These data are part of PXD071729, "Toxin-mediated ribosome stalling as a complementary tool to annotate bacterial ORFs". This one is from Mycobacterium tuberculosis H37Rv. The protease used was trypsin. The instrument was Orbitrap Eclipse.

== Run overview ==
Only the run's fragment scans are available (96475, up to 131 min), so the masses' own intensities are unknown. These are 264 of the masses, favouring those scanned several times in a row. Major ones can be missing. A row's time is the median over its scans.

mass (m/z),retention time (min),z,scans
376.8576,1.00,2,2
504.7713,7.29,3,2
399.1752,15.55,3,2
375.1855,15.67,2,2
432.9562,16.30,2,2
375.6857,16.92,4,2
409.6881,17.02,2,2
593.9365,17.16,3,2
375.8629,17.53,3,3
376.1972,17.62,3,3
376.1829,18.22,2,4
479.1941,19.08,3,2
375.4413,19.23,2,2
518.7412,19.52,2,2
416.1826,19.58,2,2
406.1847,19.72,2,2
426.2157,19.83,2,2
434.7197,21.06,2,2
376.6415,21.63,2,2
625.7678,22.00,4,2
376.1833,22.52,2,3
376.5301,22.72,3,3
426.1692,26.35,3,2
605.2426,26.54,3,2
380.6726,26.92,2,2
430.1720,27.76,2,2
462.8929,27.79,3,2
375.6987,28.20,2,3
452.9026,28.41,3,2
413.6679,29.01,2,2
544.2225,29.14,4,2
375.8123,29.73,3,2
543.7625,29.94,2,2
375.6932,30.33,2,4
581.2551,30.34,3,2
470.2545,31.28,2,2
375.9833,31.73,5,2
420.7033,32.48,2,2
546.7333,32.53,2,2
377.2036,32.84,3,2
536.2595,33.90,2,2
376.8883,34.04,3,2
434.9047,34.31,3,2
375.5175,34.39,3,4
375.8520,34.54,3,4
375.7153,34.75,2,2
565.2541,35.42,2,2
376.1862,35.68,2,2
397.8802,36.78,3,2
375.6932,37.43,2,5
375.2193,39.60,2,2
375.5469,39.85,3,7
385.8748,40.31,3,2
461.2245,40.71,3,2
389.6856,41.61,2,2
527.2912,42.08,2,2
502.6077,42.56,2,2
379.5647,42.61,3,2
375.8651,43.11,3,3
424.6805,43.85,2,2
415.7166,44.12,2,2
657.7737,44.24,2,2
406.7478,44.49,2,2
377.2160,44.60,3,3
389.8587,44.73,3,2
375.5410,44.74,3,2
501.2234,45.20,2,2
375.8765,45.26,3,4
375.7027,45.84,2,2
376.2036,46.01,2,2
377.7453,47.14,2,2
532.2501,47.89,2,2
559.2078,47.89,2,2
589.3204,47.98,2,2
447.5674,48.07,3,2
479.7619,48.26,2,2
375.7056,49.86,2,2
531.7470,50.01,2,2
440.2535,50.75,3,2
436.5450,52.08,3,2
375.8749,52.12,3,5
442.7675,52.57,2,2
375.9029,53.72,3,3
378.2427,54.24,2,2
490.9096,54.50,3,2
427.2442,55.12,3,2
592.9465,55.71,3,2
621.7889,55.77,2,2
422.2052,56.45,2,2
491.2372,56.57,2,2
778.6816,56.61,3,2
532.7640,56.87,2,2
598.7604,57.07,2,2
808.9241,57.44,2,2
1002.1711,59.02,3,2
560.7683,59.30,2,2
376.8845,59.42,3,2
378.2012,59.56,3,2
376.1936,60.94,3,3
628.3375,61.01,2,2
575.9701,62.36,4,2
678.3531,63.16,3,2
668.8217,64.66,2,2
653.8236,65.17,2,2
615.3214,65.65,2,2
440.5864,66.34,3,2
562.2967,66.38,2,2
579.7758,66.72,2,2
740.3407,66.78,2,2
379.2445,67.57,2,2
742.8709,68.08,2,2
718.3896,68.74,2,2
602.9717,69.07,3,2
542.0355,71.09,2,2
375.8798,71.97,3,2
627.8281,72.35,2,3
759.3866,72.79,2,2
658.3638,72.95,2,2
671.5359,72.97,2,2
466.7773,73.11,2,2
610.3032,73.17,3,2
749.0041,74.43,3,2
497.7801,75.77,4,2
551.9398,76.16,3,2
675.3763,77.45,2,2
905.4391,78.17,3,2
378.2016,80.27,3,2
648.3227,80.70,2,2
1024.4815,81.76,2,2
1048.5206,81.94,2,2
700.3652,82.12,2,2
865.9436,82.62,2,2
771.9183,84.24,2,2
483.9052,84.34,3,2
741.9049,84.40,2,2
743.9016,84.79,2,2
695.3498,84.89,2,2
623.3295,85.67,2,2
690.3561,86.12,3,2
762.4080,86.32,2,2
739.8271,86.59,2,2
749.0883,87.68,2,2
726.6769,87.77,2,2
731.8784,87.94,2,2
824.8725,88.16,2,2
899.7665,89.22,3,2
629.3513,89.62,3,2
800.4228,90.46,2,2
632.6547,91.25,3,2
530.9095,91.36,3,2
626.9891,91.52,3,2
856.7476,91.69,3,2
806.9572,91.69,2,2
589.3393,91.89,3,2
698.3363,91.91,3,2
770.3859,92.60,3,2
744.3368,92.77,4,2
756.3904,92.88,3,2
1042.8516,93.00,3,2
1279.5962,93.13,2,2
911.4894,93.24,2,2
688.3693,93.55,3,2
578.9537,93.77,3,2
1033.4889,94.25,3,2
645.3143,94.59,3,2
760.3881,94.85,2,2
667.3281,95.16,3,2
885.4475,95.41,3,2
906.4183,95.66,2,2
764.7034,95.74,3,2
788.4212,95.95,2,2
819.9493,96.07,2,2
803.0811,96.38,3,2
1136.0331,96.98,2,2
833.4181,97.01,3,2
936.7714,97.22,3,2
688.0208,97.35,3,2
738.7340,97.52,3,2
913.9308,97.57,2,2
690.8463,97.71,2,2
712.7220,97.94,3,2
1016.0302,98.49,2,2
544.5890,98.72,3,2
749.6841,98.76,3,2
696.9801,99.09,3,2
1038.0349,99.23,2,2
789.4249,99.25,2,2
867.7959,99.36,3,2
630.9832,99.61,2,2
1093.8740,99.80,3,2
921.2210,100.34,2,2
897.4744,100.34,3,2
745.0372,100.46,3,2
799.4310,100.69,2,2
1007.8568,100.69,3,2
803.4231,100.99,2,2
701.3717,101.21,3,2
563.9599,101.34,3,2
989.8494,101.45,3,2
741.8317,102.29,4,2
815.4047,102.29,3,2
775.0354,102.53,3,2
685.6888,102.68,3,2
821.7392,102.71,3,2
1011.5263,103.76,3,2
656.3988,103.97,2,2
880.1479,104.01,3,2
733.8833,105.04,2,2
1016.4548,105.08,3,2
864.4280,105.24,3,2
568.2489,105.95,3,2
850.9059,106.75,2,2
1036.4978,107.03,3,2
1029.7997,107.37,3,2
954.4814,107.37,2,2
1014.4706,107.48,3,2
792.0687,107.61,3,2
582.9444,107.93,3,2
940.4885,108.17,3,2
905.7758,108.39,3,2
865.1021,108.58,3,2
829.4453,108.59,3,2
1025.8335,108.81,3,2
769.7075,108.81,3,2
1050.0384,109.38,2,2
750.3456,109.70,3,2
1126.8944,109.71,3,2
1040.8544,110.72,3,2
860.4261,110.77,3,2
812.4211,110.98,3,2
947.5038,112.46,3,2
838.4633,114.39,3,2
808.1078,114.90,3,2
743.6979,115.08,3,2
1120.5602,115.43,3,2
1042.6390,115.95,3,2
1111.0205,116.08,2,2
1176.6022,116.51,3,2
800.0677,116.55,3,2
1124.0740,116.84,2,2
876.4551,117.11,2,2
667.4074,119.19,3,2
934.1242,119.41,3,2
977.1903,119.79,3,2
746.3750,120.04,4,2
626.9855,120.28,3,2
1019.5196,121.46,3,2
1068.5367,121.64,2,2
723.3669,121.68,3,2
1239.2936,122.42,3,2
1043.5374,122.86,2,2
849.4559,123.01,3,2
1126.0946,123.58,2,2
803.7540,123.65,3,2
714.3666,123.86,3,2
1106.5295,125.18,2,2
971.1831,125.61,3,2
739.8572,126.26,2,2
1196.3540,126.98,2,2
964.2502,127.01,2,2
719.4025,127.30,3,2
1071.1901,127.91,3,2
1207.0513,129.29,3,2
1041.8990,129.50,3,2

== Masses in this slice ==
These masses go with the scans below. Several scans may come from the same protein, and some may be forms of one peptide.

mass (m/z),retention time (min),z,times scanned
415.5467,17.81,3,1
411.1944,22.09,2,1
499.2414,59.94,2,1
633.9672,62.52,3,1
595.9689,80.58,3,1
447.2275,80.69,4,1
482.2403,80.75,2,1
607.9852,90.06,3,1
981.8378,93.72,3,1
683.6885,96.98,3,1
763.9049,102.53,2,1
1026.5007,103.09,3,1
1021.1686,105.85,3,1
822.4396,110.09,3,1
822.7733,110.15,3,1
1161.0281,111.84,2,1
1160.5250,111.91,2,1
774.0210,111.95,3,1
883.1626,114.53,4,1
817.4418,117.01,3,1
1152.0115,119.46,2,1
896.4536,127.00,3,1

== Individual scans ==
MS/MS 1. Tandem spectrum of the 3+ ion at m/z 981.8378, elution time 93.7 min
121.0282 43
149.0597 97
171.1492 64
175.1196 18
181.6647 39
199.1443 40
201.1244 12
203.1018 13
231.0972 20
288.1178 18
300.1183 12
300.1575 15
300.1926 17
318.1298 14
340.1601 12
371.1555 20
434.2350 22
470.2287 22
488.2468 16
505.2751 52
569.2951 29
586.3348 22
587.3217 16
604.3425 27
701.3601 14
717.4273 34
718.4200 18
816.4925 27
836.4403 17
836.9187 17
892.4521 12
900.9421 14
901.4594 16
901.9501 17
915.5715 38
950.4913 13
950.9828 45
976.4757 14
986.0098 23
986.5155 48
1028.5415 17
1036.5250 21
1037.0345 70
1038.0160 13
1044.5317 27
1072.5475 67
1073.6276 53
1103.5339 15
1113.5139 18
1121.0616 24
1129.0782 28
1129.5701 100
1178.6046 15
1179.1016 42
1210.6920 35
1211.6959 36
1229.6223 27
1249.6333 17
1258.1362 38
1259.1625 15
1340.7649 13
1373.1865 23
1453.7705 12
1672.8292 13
Peak labels:
a2+	171.1492
y1+	175.1196
b2+	199.1443
internal-TEG	288.1178
internal-AVE	300.1575
b3+	300.1926
y4+	434.2350
y5-NH3+	488.2468
y5+	505.2751
b6-H2O+	569.2951
y6-H2O+	586.3348
y6-NH3+	587.3217
y6+	604.3425
y7+	717.4273
y8+	816.4925
y16++	836.4403
y17-NH3++	892.4521
y17++	900.9421
y9+	915.5715
y18++	950.4913
y19++	986.0098
y19++ M+1	986.5155
y20++	1036.5250
y20++ M+1	1037.0345
y11+	1073.6276
y22++	1129.0782
y22++ M+1	1129.5701
y23++	1178.6046
y23++ M+1	1179.1016
y12+	1210.6920
y12+ M+1	1211.6959
y14+	1453.7705
Best hit: VVTEGTVNATAVESMNEHSAVVLVAATSR picked at isotope +1, probability 45%; alternatively VVTEGTVN[Deamidated]ATAVESMNEHSAVVLVAATSR, probability 40%; alternatively VVTEGTVNATAVESMN[Deamidated]EHSAVVLVAATSR, probability 10%

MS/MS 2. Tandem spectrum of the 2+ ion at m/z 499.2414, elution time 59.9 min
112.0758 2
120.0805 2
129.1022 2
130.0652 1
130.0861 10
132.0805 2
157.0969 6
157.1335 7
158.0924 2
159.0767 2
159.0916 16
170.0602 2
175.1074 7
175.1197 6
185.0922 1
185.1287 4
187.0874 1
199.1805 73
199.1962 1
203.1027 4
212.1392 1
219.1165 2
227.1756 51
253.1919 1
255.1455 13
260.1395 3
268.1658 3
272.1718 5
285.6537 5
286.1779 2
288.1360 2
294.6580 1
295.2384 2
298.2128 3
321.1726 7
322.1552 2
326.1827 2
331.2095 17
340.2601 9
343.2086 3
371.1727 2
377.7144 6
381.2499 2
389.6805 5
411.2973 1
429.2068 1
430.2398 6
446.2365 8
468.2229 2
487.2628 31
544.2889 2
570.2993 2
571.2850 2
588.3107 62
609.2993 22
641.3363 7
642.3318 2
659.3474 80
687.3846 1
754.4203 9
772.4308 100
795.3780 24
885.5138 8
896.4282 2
Peak labels:
y1-NH3+	158.0924
immonium W	159.0916
a2+	175.1074
y1+	175.1197
b2-H2O+	185.0922
b2+	203.1027
y3+	331.2095
b3-H2O+	371.1727
y6-NH3++	389.6805
y4-NH3+	429.2068
y4+	446.2365
y5+	609.2993
y6+	795.3780
y7+	896.4282
Best hit: TTWYDGVR, probability 99%
Looks chimeric with: LLLATGSAPR/2 at m/z 499.80, with b2+ 227.1756, y2+ 272.1718, b3+ 340.2601, y3+ 343.2086, b4+ 411.2973, y4+ 430.2398, y5+ 487.2628, y6+ 588.3107, y7+ 659.3474, y8+ 772.4308, y9+ 885.5138

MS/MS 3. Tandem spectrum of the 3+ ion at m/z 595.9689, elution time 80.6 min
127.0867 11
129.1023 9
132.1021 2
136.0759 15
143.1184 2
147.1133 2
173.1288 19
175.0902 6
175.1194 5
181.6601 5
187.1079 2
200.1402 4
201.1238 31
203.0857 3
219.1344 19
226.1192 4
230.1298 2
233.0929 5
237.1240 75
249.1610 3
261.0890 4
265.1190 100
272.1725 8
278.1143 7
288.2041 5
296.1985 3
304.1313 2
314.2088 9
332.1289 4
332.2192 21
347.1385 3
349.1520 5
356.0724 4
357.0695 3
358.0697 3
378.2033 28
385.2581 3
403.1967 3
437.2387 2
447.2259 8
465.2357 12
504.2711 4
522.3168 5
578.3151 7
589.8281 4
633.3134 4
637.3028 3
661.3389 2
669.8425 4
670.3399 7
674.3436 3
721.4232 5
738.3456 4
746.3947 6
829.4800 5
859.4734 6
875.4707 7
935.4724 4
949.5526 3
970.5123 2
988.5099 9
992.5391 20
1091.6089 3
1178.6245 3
Peak labels:
immonium Y	136.0759
y1+	175.1194
b2-NH3+	261.0890
y2+	272.1725
b2+	278.1143
b3-NH3+	332.1289
b3+	349.1520
y3+	385.2581
y4+	522.3168
y10++	589.8281
y11++	669.8425
y11++ M+1	670.3399
y7+	829.4800
y8+	992.5391
y9+	1091.6089
Best hit: YNAVC[Carbamidomethyl]SVYGHLHIPR, probability 99%
Looks chimeric with: AMELIEEVEK/2 at m/z 595.80, with y1+ 147.1133, b2+ 203.0857, y4+ 504.2711, y5+ 633.3134, y6+ 746.3947, y7+ 859.4734

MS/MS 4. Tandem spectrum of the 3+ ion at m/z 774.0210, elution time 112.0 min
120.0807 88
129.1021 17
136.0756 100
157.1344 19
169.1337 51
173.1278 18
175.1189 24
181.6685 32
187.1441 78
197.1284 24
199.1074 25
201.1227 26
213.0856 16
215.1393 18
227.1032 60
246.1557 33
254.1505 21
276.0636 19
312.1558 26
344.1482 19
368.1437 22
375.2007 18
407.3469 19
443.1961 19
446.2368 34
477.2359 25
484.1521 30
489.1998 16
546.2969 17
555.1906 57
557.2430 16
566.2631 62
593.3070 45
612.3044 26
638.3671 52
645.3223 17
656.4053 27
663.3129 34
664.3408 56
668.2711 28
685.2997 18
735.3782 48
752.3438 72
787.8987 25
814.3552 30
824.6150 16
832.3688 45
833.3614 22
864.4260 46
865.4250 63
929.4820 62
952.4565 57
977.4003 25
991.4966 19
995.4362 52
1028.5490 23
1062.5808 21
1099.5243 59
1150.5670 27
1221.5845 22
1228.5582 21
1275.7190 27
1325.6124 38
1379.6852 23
Peak labels:
immonium F	120.0807
y1-H2O+	129.1021
immonium Y	136.0756
internal-SL-CO	173.1278
internal-PE-CO	199.1074
internal-SL	201.1227
internal-PE	227.1032
internal-C[Carbamidomethyl]D	276.0636
b3-H2O+	368.1437
internal-EFSL	477.2359
b4-NH3+	484.1521
b5-NH3+	555.1906
internal-PC[Carbamidomethyl]DAL	557.2430
y5+	566.2631
y11++	663.3129
b6-NH3+	668.2711
b6+	685.2997
y6+	752.3438
b7-H2O+	814.3552
b7+	832.3688
y7+	865.4250
y8+	952.4565
b8+	995.4362
y9+	1099.5243
y10+	1228.5582
y11+	1325.6124
Best hit: QPC[Carbamidomethyl]DALFYPEFSLWC[Carbamidomethyl]GTTK, probability 99%
Looks chimeric with: TIDEVFTGKPLTTIPVGTAADVEAAFAEAR/4 at m/z 773.41, with y1+ 175.1189, b2+ 215.1393, y2+ 246.1557, y3+ 375.2007, y4+ 446.2368, y5+ 593.3070, y6+ 664.3408, y7+ 735.3782, y8+ 864.4260

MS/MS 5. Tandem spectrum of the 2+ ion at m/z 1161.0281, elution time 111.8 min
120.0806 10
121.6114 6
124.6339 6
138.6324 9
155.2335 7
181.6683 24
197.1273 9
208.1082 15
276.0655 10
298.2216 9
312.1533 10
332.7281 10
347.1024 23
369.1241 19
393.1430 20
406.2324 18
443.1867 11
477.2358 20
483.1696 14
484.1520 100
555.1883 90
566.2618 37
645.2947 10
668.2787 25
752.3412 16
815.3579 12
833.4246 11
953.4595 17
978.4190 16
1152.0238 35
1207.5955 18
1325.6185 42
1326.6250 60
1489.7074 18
Peak labels:
immonium F	120.0806
b2-H2O+	208.1082
internal-C[Carbamidomethyl]D	276.0655
internal-C[Carbamidomethyl]DA	347.1024
b3-NH3+	369.1241
y4+	406.2324
internal-EFSL	477.2358
b4-H2O+	483.1696
b4-NH3+	484.1520
b5-NH3+	555.1883
y5+	566.2618
b6-NH3+	668.2787
y6+	752.3412
b8-NH3+	978.4190
prec-NH3++	1152.0238
y11+	1325.6185
y11+ M+1	1326.6250
Best hit: QPC[Carbamidomethyl]DALFYPEFSLWC[Carbamidomethyl]GTTK picked at isotope +1, probability 60%; alternatively none of these, probability 40%

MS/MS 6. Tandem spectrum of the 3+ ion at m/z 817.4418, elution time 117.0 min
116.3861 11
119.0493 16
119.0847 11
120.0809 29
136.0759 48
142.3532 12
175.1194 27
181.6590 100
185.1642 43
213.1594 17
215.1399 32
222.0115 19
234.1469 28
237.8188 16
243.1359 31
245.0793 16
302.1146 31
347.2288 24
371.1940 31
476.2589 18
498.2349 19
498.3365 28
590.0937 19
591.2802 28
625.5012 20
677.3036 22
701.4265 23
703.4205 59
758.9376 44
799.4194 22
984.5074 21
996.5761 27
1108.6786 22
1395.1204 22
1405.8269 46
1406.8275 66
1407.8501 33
Peak labels:
immonium F	120.0809
y1+	175.1194
a2+	215.1399
b2+	243.1359
b3+	371.1940
y4+	498.3365
y12++	703.4205
y13-NH3++	758.9376
y9+	1108.6786
y12+	1405.8269
y12+ M+1	1406.8275
Best hit: LEQLDWMQPTVLVNHFPLLR picked at isotope +1, probability 90%

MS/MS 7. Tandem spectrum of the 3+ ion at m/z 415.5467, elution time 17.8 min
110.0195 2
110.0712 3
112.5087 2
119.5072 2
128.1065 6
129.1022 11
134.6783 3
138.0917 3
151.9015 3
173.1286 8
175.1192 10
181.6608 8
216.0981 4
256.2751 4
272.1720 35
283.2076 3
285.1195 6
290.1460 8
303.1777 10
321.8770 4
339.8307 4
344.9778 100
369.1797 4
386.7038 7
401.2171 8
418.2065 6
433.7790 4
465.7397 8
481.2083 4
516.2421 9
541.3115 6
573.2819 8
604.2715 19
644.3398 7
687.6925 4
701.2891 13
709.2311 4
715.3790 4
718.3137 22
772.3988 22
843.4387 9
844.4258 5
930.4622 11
Peak labels:
a2+	173.1286
y1+	175.1192
internal-SAG	216.0981
y2+	272.1720
y7++	386.7038
y3+	401.2171
y9++	465.7397
y4+	516.2421
y11++	573.2819
y5+	644.3398
y6+	715.3790
y7+	772.3988
y8+	843.4387
b9+	844.4258
y9+	930.4622
Best hit: VTNSAGAKDEPR, probability 99%

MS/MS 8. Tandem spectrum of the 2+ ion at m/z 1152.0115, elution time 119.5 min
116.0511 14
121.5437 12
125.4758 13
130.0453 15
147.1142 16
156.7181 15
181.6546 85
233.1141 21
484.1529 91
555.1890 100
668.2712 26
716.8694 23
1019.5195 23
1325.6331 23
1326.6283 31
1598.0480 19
Peak labels:
y1+	147.1142
b4+	484.1529
b5+	555.1890
b6+	668.2712
y11+	1325.6331
y11+ M+1	1326.6283
Best hit: [Gln->pyro-Glu]-QPC[Carbamidomethyl]DALFYPEFSLWC[Carbamidomethyl]GTTK, probability 90%

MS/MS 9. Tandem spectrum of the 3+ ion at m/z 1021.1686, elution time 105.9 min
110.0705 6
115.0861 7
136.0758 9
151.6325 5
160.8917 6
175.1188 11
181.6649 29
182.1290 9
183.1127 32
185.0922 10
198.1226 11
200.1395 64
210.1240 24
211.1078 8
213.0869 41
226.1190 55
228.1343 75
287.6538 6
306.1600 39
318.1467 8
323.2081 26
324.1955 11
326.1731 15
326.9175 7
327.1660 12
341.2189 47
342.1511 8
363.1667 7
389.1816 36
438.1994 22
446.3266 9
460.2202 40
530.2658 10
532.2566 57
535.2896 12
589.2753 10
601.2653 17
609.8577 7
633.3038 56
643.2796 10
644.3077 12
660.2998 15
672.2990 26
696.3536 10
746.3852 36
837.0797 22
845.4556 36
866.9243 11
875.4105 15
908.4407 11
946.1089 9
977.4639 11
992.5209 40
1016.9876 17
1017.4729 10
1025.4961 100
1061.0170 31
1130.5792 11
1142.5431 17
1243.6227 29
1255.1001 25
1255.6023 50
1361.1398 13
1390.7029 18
Peak labels:
immonium H	110.0705
immonium Y	136.0758
y1+	175.1188
internal-PD-CO	185.0922
internal-PQ-CO	198.1226
a2+	200.1395
b2-H2O+	210.1240
b2-NH3+	211.1078
internal-PD	213.0869
internal-PQ	226.1190
b2+	228.1343
y2+	306.1600
internal-PGY	318.1467
b3-H2O+	323.2081
b3-NH3+	324.1955
internal-LPD	326.1731
b3+	341.2189
internal-QYA	363.1667
internal-PQY	389.1816
internal-PDPQ	438.1994
internal-PQYA	460.2202
y4+	532.2566
b5-H2O+	535.2896
internal-PDPQY	601.2653
y5+	633.3038
internal-PGYLND	660.2998
internal-PDPQYA	672.2990
y6+	746.3852
y7+	845.4556
y15++	866.9243
y8+	992.5209
y18-NH3++	1016.9876
y18++	1025.4961
y19++	1061.0170
y20++	1142.5431
y11+	1243.6227
y22++	1255.1001
y22++ M+1	1255.6023
y24++	1361.1398
y12+	1390.7029
Best hit: QVLPDPQYAPGYLNDFGGHFVITPEMR, probability 99%

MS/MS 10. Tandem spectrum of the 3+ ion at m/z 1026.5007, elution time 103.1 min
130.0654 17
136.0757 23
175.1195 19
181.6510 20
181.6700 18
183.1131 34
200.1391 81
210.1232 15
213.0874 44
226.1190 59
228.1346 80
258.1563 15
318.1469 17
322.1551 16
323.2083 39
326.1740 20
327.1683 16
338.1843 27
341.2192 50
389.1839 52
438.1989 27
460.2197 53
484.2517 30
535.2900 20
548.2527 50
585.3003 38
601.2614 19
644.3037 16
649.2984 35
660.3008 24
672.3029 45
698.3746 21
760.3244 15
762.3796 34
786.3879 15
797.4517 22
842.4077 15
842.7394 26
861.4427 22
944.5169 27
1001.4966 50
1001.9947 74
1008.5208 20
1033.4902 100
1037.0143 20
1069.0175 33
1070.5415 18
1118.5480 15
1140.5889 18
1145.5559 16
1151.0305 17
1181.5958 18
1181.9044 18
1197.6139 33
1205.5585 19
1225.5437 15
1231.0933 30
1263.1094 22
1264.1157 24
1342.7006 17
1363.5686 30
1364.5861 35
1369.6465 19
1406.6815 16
Against scan 9, this peptide measures about 16.00 Da heavier. Recurring here: that scan's b2+, b3+ and y1+. Shifted by that mass: scan 9's y2+ to 322.1551, y4+ to 548.2527, y5+ to 649.2984, y6+ to 762.3796, y7+ to 861.4427.
Peak labels:
immonium Y	136.0757
y1+	175.1195
a2+	200.1391
b2-H2O+	210.1232
internal-APG	226.1190
b2+	228.1346
y2-CH4SO+	258.1563
internal-PGY	318.1469
y2+	322.1551
b3-H2O+	323.2083
internal-LPD	326.1740
b3+	341.2192
internal-PQY	389.1839
internal-PDPQ	438.1989
internal-PQYA	460.2197
y4-CH4SO+	484.2517
b5-H2O+	535.2900
y4+	548.2527
y5-CH4SO+	585.3003
internal-PDPQY	601.2614
y5+	649.2984
internal-PGYLND	660.3008
internal-PDPQYA	672.3029
y6+	762.3796
y7-CH4SO+	797.4517
y7+	861.4427
y8-CH4SO+	944.5169
y18-CH4SO++	1001.4966
y18-CH4SO++ M+1	1001.9947
y8+	1008.5208
y18++	1033.4902
y19-CH4SO++	1037.0143
y19++	1069.0175
y21-H2O++	1205.5585
y22++	1263.1094
y12-CH4SO+	1342.7006
b25-H2O++	1369.6465
y12+	1406.6815
Best hit: QVLPDPQYAPGYLNDFGGHFVITPEM[Oxidation]R, probability 99%

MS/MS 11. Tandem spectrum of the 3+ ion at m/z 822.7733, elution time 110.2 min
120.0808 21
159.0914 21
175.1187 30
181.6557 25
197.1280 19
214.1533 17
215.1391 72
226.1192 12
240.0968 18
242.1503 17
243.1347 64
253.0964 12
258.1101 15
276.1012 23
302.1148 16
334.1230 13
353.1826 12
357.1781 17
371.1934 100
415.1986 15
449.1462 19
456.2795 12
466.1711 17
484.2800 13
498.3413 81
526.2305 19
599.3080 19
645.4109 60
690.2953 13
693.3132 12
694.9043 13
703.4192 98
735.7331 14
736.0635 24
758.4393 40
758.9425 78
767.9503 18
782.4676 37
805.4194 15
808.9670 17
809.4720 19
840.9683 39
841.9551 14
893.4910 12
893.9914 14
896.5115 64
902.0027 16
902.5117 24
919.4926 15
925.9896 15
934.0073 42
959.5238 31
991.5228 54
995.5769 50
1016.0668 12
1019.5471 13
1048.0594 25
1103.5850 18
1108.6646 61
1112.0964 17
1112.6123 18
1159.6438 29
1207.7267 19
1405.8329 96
Peak labels:
immonium F	120.0808
immonium W	159.0914
y1+	175.1187
internal-QL-CO	214.1533
a2+	215.1391
internal-QP	226.1192
internal-EQ-H2O	240.0968
internal-QL	242.1503
b2+	243.1347
internal-EQ	258.1101
internal-M[Oxidation]Q	276.1012
internal-DW	302.1148
internal-WM[Oxidation]	334.1230
b3-H2O+	353.1826
internal-QLD	357.1781
b3+	371.1934
internal-LDW	415.1986
internal-DWM[Oxidation]	449.1462
a4+	456.2795
b4+	484.2800
y4+	498.3413
b5+	599.3080
y5+	645.4109
y12-NH3++	694.9043
y12++	703.4192
y13-H2O++	758.4393
y13-NH3++	758.9425
y6+	782.4676
y14-CH4SO++	808.9670
y14-CH4SO++ M+1	809.4720
y14++	840.9683
y7+	896.5115
y15-CH4SO++	902.0027
y15-CH4SO++ M+1	902.5117
y15++	934.0073
y16-CH4SO++	959.5238
y16++	991.5228
y8+	995.5769
y17-CH4SO++	1016.0668
y17++	1048.0594
y18-NH3++	1103.5850
y9+	1108.6646
y18++	1112.0964
y10+	1207.7267
y12+	1405.8329
Best hit: LEQLDWM[Oxidation]QPTVLVNHFPLLR picked at isotope +1, probability 98%

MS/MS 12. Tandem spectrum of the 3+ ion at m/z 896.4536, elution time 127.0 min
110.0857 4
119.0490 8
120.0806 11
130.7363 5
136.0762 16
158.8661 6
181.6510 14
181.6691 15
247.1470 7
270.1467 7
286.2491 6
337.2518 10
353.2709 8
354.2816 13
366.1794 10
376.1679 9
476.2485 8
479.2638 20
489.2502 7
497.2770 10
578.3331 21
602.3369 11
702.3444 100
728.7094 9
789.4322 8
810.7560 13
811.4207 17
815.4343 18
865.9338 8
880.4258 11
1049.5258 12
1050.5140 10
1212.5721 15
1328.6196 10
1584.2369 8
Peak labels:
immonium F	120.0806
immonium Y	136.0762
internal-PAT	270.1467
b5-H2O+	366.1794
internal-PMF	376.1679
y5+	476.2485
b6-H2O+	479.2638
b6+	497.2770
b7-H2O+	578.3331
internal-PMFLL	602.3369
y7+	702.3444
y8+	815.4343
y10+	1049.5258
y11+	1212.5721
Best hit: GGPATIVPMFLLYDYSFLPEGANSK, probability 90%

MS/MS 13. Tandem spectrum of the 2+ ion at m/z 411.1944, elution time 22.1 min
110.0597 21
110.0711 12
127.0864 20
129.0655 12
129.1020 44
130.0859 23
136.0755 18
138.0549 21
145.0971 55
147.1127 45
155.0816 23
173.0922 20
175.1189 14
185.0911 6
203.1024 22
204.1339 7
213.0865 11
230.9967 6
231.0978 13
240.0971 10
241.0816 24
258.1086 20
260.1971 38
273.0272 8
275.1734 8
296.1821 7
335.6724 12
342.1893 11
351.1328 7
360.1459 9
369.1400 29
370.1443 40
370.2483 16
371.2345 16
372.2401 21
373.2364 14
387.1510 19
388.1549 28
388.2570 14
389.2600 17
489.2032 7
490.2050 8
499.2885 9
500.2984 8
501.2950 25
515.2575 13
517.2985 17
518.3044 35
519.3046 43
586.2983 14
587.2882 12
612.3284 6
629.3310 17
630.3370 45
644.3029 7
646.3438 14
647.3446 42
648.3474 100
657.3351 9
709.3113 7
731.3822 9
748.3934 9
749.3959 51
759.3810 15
Peak labels: no assignments
Best hit: not identified

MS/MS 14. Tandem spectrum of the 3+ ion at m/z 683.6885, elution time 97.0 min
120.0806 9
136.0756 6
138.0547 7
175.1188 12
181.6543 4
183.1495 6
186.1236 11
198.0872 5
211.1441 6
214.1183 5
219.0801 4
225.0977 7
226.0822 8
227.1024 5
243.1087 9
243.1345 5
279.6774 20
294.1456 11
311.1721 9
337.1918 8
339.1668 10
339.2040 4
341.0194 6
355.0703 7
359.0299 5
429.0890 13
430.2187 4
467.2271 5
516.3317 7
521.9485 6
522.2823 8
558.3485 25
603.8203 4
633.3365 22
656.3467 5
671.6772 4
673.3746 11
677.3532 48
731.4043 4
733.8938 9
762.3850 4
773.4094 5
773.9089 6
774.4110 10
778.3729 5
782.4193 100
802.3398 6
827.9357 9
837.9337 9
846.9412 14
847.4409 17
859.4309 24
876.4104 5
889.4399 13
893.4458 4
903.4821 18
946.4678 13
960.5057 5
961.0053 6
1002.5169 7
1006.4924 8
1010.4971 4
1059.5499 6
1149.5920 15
Peak labels:
immonium F	120.0806
immonium Y	136.0756
y1+	175.1188
a2+	186.1236
b2+	214.1183
y7++	430.2187
y5+	633.3365
prec-H2O+++	677.3532
y6+	762.3850
y7+	859.4309
b8+	876.4104
y8+	946.4678
y9+	1059.5499
Best hit: NVVATDEFLLSPEPYPTR picked at isotope +1, probability 90%

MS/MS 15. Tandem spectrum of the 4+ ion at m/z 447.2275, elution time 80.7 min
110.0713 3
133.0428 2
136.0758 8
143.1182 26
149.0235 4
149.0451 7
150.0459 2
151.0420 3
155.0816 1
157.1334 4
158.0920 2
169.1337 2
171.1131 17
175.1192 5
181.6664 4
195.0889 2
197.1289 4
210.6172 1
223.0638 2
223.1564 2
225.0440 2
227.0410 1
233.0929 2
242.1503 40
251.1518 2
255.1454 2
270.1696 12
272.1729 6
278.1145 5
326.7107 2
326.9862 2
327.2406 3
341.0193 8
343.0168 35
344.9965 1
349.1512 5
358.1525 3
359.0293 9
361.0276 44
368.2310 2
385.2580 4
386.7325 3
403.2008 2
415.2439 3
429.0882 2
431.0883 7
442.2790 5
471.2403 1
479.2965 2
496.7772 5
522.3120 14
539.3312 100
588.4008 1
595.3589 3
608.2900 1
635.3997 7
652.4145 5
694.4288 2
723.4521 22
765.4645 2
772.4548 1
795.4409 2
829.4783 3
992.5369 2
The same neutral mass as scan 3, in a different charge state and at about the same time. Recurring here: scan 3's b2+, b3+, y1+, y2+, y3+, y4+, y7+ and y8+.
Peak labels:
immonium H	110.0713
immonium C(cam)	133.0428
immonium Y	136.0758
y1-NH3+	158.0920
y1+	175.1192
y2-NH3+	255.1454
y2+	272.1729
b2+	278.1145
b3+	349.1512
y3-NH3+	368.2310
y3+	385.2580
y6++	386.7325
y7++	415.2439
y8++	496.7772
y4+	522.3120
y5+	635.3997
y6+	772.4548
y7+	829.4783
y8+	992.5369
Best hit: YNAVC[Carbamidomethyl]SVYGHLHIPR, probability 99%
Looks chimeric with: GIALPGPLR/2 at m/z 447.28, with b2+ 171.1131, b3+ 242.1503, y4+ 442.2790, y5+ 539.3312, y6+ 652.4145, y7+ 723.4521

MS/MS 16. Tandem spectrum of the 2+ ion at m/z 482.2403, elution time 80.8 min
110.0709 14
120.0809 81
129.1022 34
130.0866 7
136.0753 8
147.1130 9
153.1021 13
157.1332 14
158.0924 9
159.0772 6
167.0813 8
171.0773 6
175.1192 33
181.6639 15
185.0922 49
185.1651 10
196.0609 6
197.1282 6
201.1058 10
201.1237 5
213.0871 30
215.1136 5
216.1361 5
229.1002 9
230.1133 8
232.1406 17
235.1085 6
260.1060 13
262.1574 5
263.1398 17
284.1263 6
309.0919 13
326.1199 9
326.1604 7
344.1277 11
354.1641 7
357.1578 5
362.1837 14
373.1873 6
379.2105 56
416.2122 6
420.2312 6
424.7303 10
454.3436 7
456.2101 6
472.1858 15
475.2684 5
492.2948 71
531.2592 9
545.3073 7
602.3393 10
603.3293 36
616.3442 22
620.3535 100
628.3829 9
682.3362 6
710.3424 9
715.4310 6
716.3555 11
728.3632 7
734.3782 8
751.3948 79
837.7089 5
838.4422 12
Peak labels:
immonium F	120.0809
y1-NH3+	158.0924
y1+	175.1192
a2+	185.0922
internal-PM-CO	201.1058
b2+	213.0871
y2-NH3+	215.1136
internal-PM	229.1002
y2+	232.1406
internal-MQ	260.1060
b3-H2O+	326.1199
b3+	344.1277
internal-PMQ	357.1578
y3-NH3+	362.1837
y3+	379.2105
y7-NH3++	416.2122
y7++	424.7303
b4+	472.1858
y4-NH3+	475.2684
y4+	492.2948
y5-NH3+	603.3293
y5+	620.3535
y6+	751.3948
Best hit: DPMQIFGR, probability 99%

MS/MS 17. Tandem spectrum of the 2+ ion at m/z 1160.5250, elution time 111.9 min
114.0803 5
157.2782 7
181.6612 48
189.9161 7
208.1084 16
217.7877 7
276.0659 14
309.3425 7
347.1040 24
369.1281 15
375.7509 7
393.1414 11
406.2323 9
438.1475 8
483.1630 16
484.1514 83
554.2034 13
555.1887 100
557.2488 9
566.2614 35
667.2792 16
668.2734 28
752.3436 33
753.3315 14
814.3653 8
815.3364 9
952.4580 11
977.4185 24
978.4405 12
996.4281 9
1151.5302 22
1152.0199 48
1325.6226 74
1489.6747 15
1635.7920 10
Same neutral mass as scan 4, at another charge and at about the same time. The peaks in common include that scan's y5+, y6+, y8+ and y11+.
Peak labels:
b2-H2O+	208.1084
internal-C[Carbamidomethyl]D	276.0659
internal-C[Carbamidomethyl]DA	347.1040
y4+	406.2323
b4-H2O+	483.1630
b4-NH3+	484.1514
b5-H2O+	554.2034
b5-NH3+	555.1887
y5+	566.2614
b6-NH3+	668.2734
y6+	752.3436
b7-NH3+	815.3364
y8+	952.4580
b8-H2O+	977.4185
prec-H2O++	1151.5302
prec-NH3++	1152.0199
y11+	1325.6226
Best hit: QPC[Carbamidomethyl]DALFYPEFSLWC[Carbamidomethyl]GTTK, probability 90%

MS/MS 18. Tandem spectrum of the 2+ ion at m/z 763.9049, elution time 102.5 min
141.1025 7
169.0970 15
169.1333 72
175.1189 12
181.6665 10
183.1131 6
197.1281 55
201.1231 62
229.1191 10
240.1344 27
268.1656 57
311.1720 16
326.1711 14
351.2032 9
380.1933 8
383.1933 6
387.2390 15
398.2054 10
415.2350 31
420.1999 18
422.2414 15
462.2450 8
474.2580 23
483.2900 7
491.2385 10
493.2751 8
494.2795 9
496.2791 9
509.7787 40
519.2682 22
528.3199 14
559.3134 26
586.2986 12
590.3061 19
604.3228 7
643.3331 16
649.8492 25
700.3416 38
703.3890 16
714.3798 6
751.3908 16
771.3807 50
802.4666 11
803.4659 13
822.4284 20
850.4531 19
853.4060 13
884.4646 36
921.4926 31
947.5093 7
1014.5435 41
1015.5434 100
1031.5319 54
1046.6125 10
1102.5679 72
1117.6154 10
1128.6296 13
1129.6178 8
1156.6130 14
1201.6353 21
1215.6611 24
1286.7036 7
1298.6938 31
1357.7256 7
Peak labels: no assignments
Best hit: no peptide assigned

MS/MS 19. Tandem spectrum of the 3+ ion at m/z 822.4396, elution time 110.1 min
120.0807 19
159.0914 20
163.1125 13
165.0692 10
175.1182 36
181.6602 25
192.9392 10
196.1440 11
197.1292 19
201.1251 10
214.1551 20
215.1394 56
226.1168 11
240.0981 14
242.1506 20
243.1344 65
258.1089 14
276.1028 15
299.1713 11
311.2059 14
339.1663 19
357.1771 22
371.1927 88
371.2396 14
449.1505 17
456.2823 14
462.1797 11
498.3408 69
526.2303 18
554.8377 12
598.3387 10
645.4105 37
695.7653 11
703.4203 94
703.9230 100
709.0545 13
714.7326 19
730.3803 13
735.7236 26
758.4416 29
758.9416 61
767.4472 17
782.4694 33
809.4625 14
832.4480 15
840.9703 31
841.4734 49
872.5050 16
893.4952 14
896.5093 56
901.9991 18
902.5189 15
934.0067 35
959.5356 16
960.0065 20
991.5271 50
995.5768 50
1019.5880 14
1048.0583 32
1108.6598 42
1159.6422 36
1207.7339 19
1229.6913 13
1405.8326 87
Peak labels:
immonium F	120.0807
immonium W	159.0914
y1+	175.1182
internal-TV	201.1251
internal-QL-CO	214.1551
a2+	215.1394
internal-QP	226.1168
internal-EQ-H2O	240.0981
internal-QL	242.1506
b2+	243.1344
internal-EQ	258.1089
internal-M[Oxidation]Q	276.1028
internal-QLD	357.1771
b3+	371.1927
internal-DWM[Oxidation]	449.1505
internal-WM[Oxidation]Q	462.1797
y4+	498.3408
y9++	554.8377
y5+	645.4105
y12++	703.4203
y12++ M+1	703.9230
y13-H2O++	758.4416
y13-NH3++	758.9416
y13++	767.4472
y6+	782.4694
y14-NH3++	832.4480
y14++	840.9703
y14++ M+1	841.4734
y7+	896.5093
y15++	934.0067
y16++	991.5271
y8+	995.5768
y17++	1048.0583
y9+	1108.6598
y10+	1207.7339
y12+	1405.8326
Best hit: LEQLDWM[Oxidation]QPTVLVNHFPLLR, probability 99%

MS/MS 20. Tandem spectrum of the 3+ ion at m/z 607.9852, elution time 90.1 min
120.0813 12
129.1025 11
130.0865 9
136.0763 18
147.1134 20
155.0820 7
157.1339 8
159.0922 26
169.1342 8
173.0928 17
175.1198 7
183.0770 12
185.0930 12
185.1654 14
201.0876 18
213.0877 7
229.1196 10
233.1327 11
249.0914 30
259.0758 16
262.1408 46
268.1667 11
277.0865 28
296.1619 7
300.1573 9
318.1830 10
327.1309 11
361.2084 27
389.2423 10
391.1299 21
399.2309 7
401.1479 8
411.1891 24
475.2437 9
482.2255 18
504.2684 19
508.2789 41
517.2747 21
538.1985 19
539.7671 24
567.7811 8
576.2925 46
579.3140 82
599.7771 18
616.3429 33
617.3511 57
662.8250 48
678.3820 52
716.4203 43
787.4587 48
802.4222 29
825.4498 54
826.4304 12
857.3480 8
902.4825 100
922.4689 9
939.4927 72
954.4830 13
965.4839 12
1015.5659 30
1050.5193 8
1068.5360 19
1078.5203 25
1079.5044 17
Peak labels:
immonium W	159.0922
y1+	175.1198
a2+	185.1654
y12+++	475.2437
y11++	662.8250
Best hit: VIWVPGNHELWTTNR, probability 60%; alternatively none of these, probability 40%
Looks chimeric with: EAIDAVLDLEK/2 at m/z 608.33, with y1+ 147.1134, b2+ 201.0876, y3+ 389.2423, y4+ 504.2684, y5+ 617.3511, y6+ 716.4203, y7+ 787.4587, y8+ 902.4825, y9+ 1015.5659

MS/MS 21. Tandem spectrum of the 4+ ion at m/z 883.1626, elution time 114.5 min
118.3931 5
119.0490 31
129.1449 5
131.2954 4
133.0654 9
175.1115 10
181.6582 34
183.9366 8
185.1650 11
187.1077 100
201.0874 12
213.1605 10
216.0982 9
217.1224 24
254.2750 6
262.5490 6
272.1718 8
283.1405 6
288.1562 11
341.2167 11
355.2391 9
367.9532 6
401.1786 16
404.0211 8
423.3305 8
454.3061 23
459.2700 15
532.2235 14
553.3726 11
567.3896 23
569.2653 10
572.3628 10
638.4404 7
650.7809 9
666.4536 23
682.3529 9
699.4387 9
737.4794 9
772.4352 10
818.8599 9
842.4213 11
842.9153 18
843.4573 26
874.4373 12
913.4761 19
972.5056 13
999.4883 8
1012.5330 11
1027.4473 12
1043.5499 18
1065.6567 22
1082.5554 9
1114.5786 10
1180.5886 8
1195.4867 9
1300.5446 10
Peak labels:
b2+	201.0874
y5+	459.2700
b5+	532.2235
y6+	572.3628
y8+	772.4352
y9+	843.4573
y10+	972.5056
y11+	1043.5499
y12+	1114.5786
Best hit: AETTEPPSDAGTSQADAMALAAEAEAAEAEALAAAAR, probability 90%

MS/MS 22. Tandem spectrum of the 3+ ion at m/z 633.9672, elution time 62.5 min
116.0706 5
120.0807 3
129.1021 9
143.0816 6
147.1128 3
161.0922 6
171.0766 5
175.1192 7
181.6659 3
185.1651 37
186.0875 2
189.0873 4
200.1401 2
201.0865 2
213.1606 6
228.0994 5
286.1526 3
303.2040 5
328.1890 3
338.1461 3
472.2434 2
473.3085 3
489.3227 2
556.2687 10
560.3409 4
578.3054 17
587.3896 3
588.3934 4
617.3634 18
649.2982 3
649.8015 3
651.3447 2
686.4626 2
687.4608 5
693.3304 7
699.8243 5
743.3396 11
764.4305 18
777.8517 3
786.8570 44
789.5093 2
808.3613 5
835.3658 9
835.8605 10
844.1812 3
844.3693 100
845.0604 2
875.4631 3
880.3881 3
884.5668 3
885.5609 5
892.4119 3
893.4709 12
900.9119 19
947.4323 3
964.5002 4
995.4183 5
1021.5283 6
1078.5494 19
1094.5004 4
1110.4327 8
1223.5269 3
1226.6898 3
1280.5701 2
Peak labels:
immonium F	120.0807
internal-ST-CO	161.0922
internal-ST-H2O	171.0766
y1+	175.1192
a2+	185.1651
internal-ST	189.0873
b2+	213.1606
y2-NH3+	286.1526
b3+	328.1890
y8++	556.2687
y4+	578.3054
y10++	649.2982
y10++ M+1	649.8015
y5+	693.3304
y11++	699.8243
y12++	743.3396
y13-H2O++	777.8517
y13++	786.8570
y6+	808.3613
y14-H2O++	835.3658
y14-NH3++	835.8605
y14++	844.3693
y15++	900.9119
y7-NH3+	947.4323
y8-NH3+	1094.5004
y10-NH3+	1280.5701
Best hit: VIDSSTGEFRDDFQQR, probability 99%

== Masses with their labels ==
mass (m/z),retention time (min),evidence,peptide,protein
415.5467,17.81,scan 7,VTNSAGAKDEPR,Rv1363c
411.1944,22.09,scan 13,unlabelled,-
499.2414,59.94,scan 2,TTWYDGVR,pptH
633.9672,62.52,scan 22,VIDSSTGEFRDDFQQR,Rv1363c
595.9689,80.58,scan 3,YNAVC[Carbamidomethyl]SVYGHLHIPR,pptH
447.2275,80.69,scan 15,YNAVC[Carbamidomethyl]SVYGHLHIPR,pptH
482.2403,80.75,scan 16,DPMQIFGR,pptH
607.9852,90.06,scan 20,VIWVPGNHELWTTNR (uncertain),"pptH, if the peptide is right"
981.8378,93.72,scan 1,VVTEGTVNATAVESMNEHSAVVLVAATSR picked at isotope +1 (uncertain),Rv1363c
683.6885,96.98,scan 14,NVVATDEFLLSPEPYPTR picked at isotope +1,pptH
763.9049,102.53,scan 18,unlabelled,-
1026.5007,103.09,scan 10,QVLPDPQYAPGYLNDFGGHFVITPEM[Oxidation]R,pptH
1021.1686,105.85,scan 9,QVLPDPQYAPGYLNDFGGHFVITPEMR,pptH
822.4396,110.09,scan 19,LEQLDWM[Oxidation]QPTVLVNHFPLLR,pptH
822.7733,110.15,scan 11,LEQLDWM[Oxidation]QPTVLVNHFPLLR picked at isotope +1,pptH
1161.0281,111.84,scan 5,QPC[Carbamidomethyl]DALFYPEFSLWC[Carbamidomethyl]GTTK picked at isotope +1 (uncertain),"pptH, if the peptide is right"
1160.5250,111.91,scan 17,QPC[Carbamidomethyl]DALFYPEFSLWC[Carbamidomethyl]GTTK,pptH
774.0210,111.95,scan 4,QPC[Carbamidomethyl]DALFYPEFSLWC[Carbamidomethyl]GTTK,pptH
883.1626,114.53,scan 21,AETTEPPSDAGTSQADAMALAAEAEAAEAEALAAAAR,Rv1363c
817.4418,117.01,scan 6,LEQLDWMQPTVLVNHFPLLR picked at isotope +1,pptH
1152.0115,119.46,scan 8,[Gln->pyro-Glu]-QPC[Carbamidomethyl]DALFYPEFSLWC[Carbamidomethyl]GTTK,pptH
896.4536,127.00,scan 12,GGPATIVPMFLLYDYSFLPEGANSK,pptH

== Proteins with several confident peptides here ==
- Scans 1, 7, 21 and 22: 4 peptides of Uncharacterized protein Rv1363c (Rv1363c, P9WLZ9). These scans cover residues 2-38, 169-184 and 197-237 of its 261 residues.
- Scans 2, 3, 4, 6, 8, 9, 10, 11, 12, 14, 15, 16, 17 and 19: 8 peptides of [Acyl-carrier-protein] phosphodiesterase PptH (pptH, I6YEE1). These scans cover residues 88-95, 124-148, 159-176, 191-229, 237-259 and 282-308 of its 324 residues. Scans 5 and 20 may belong here too.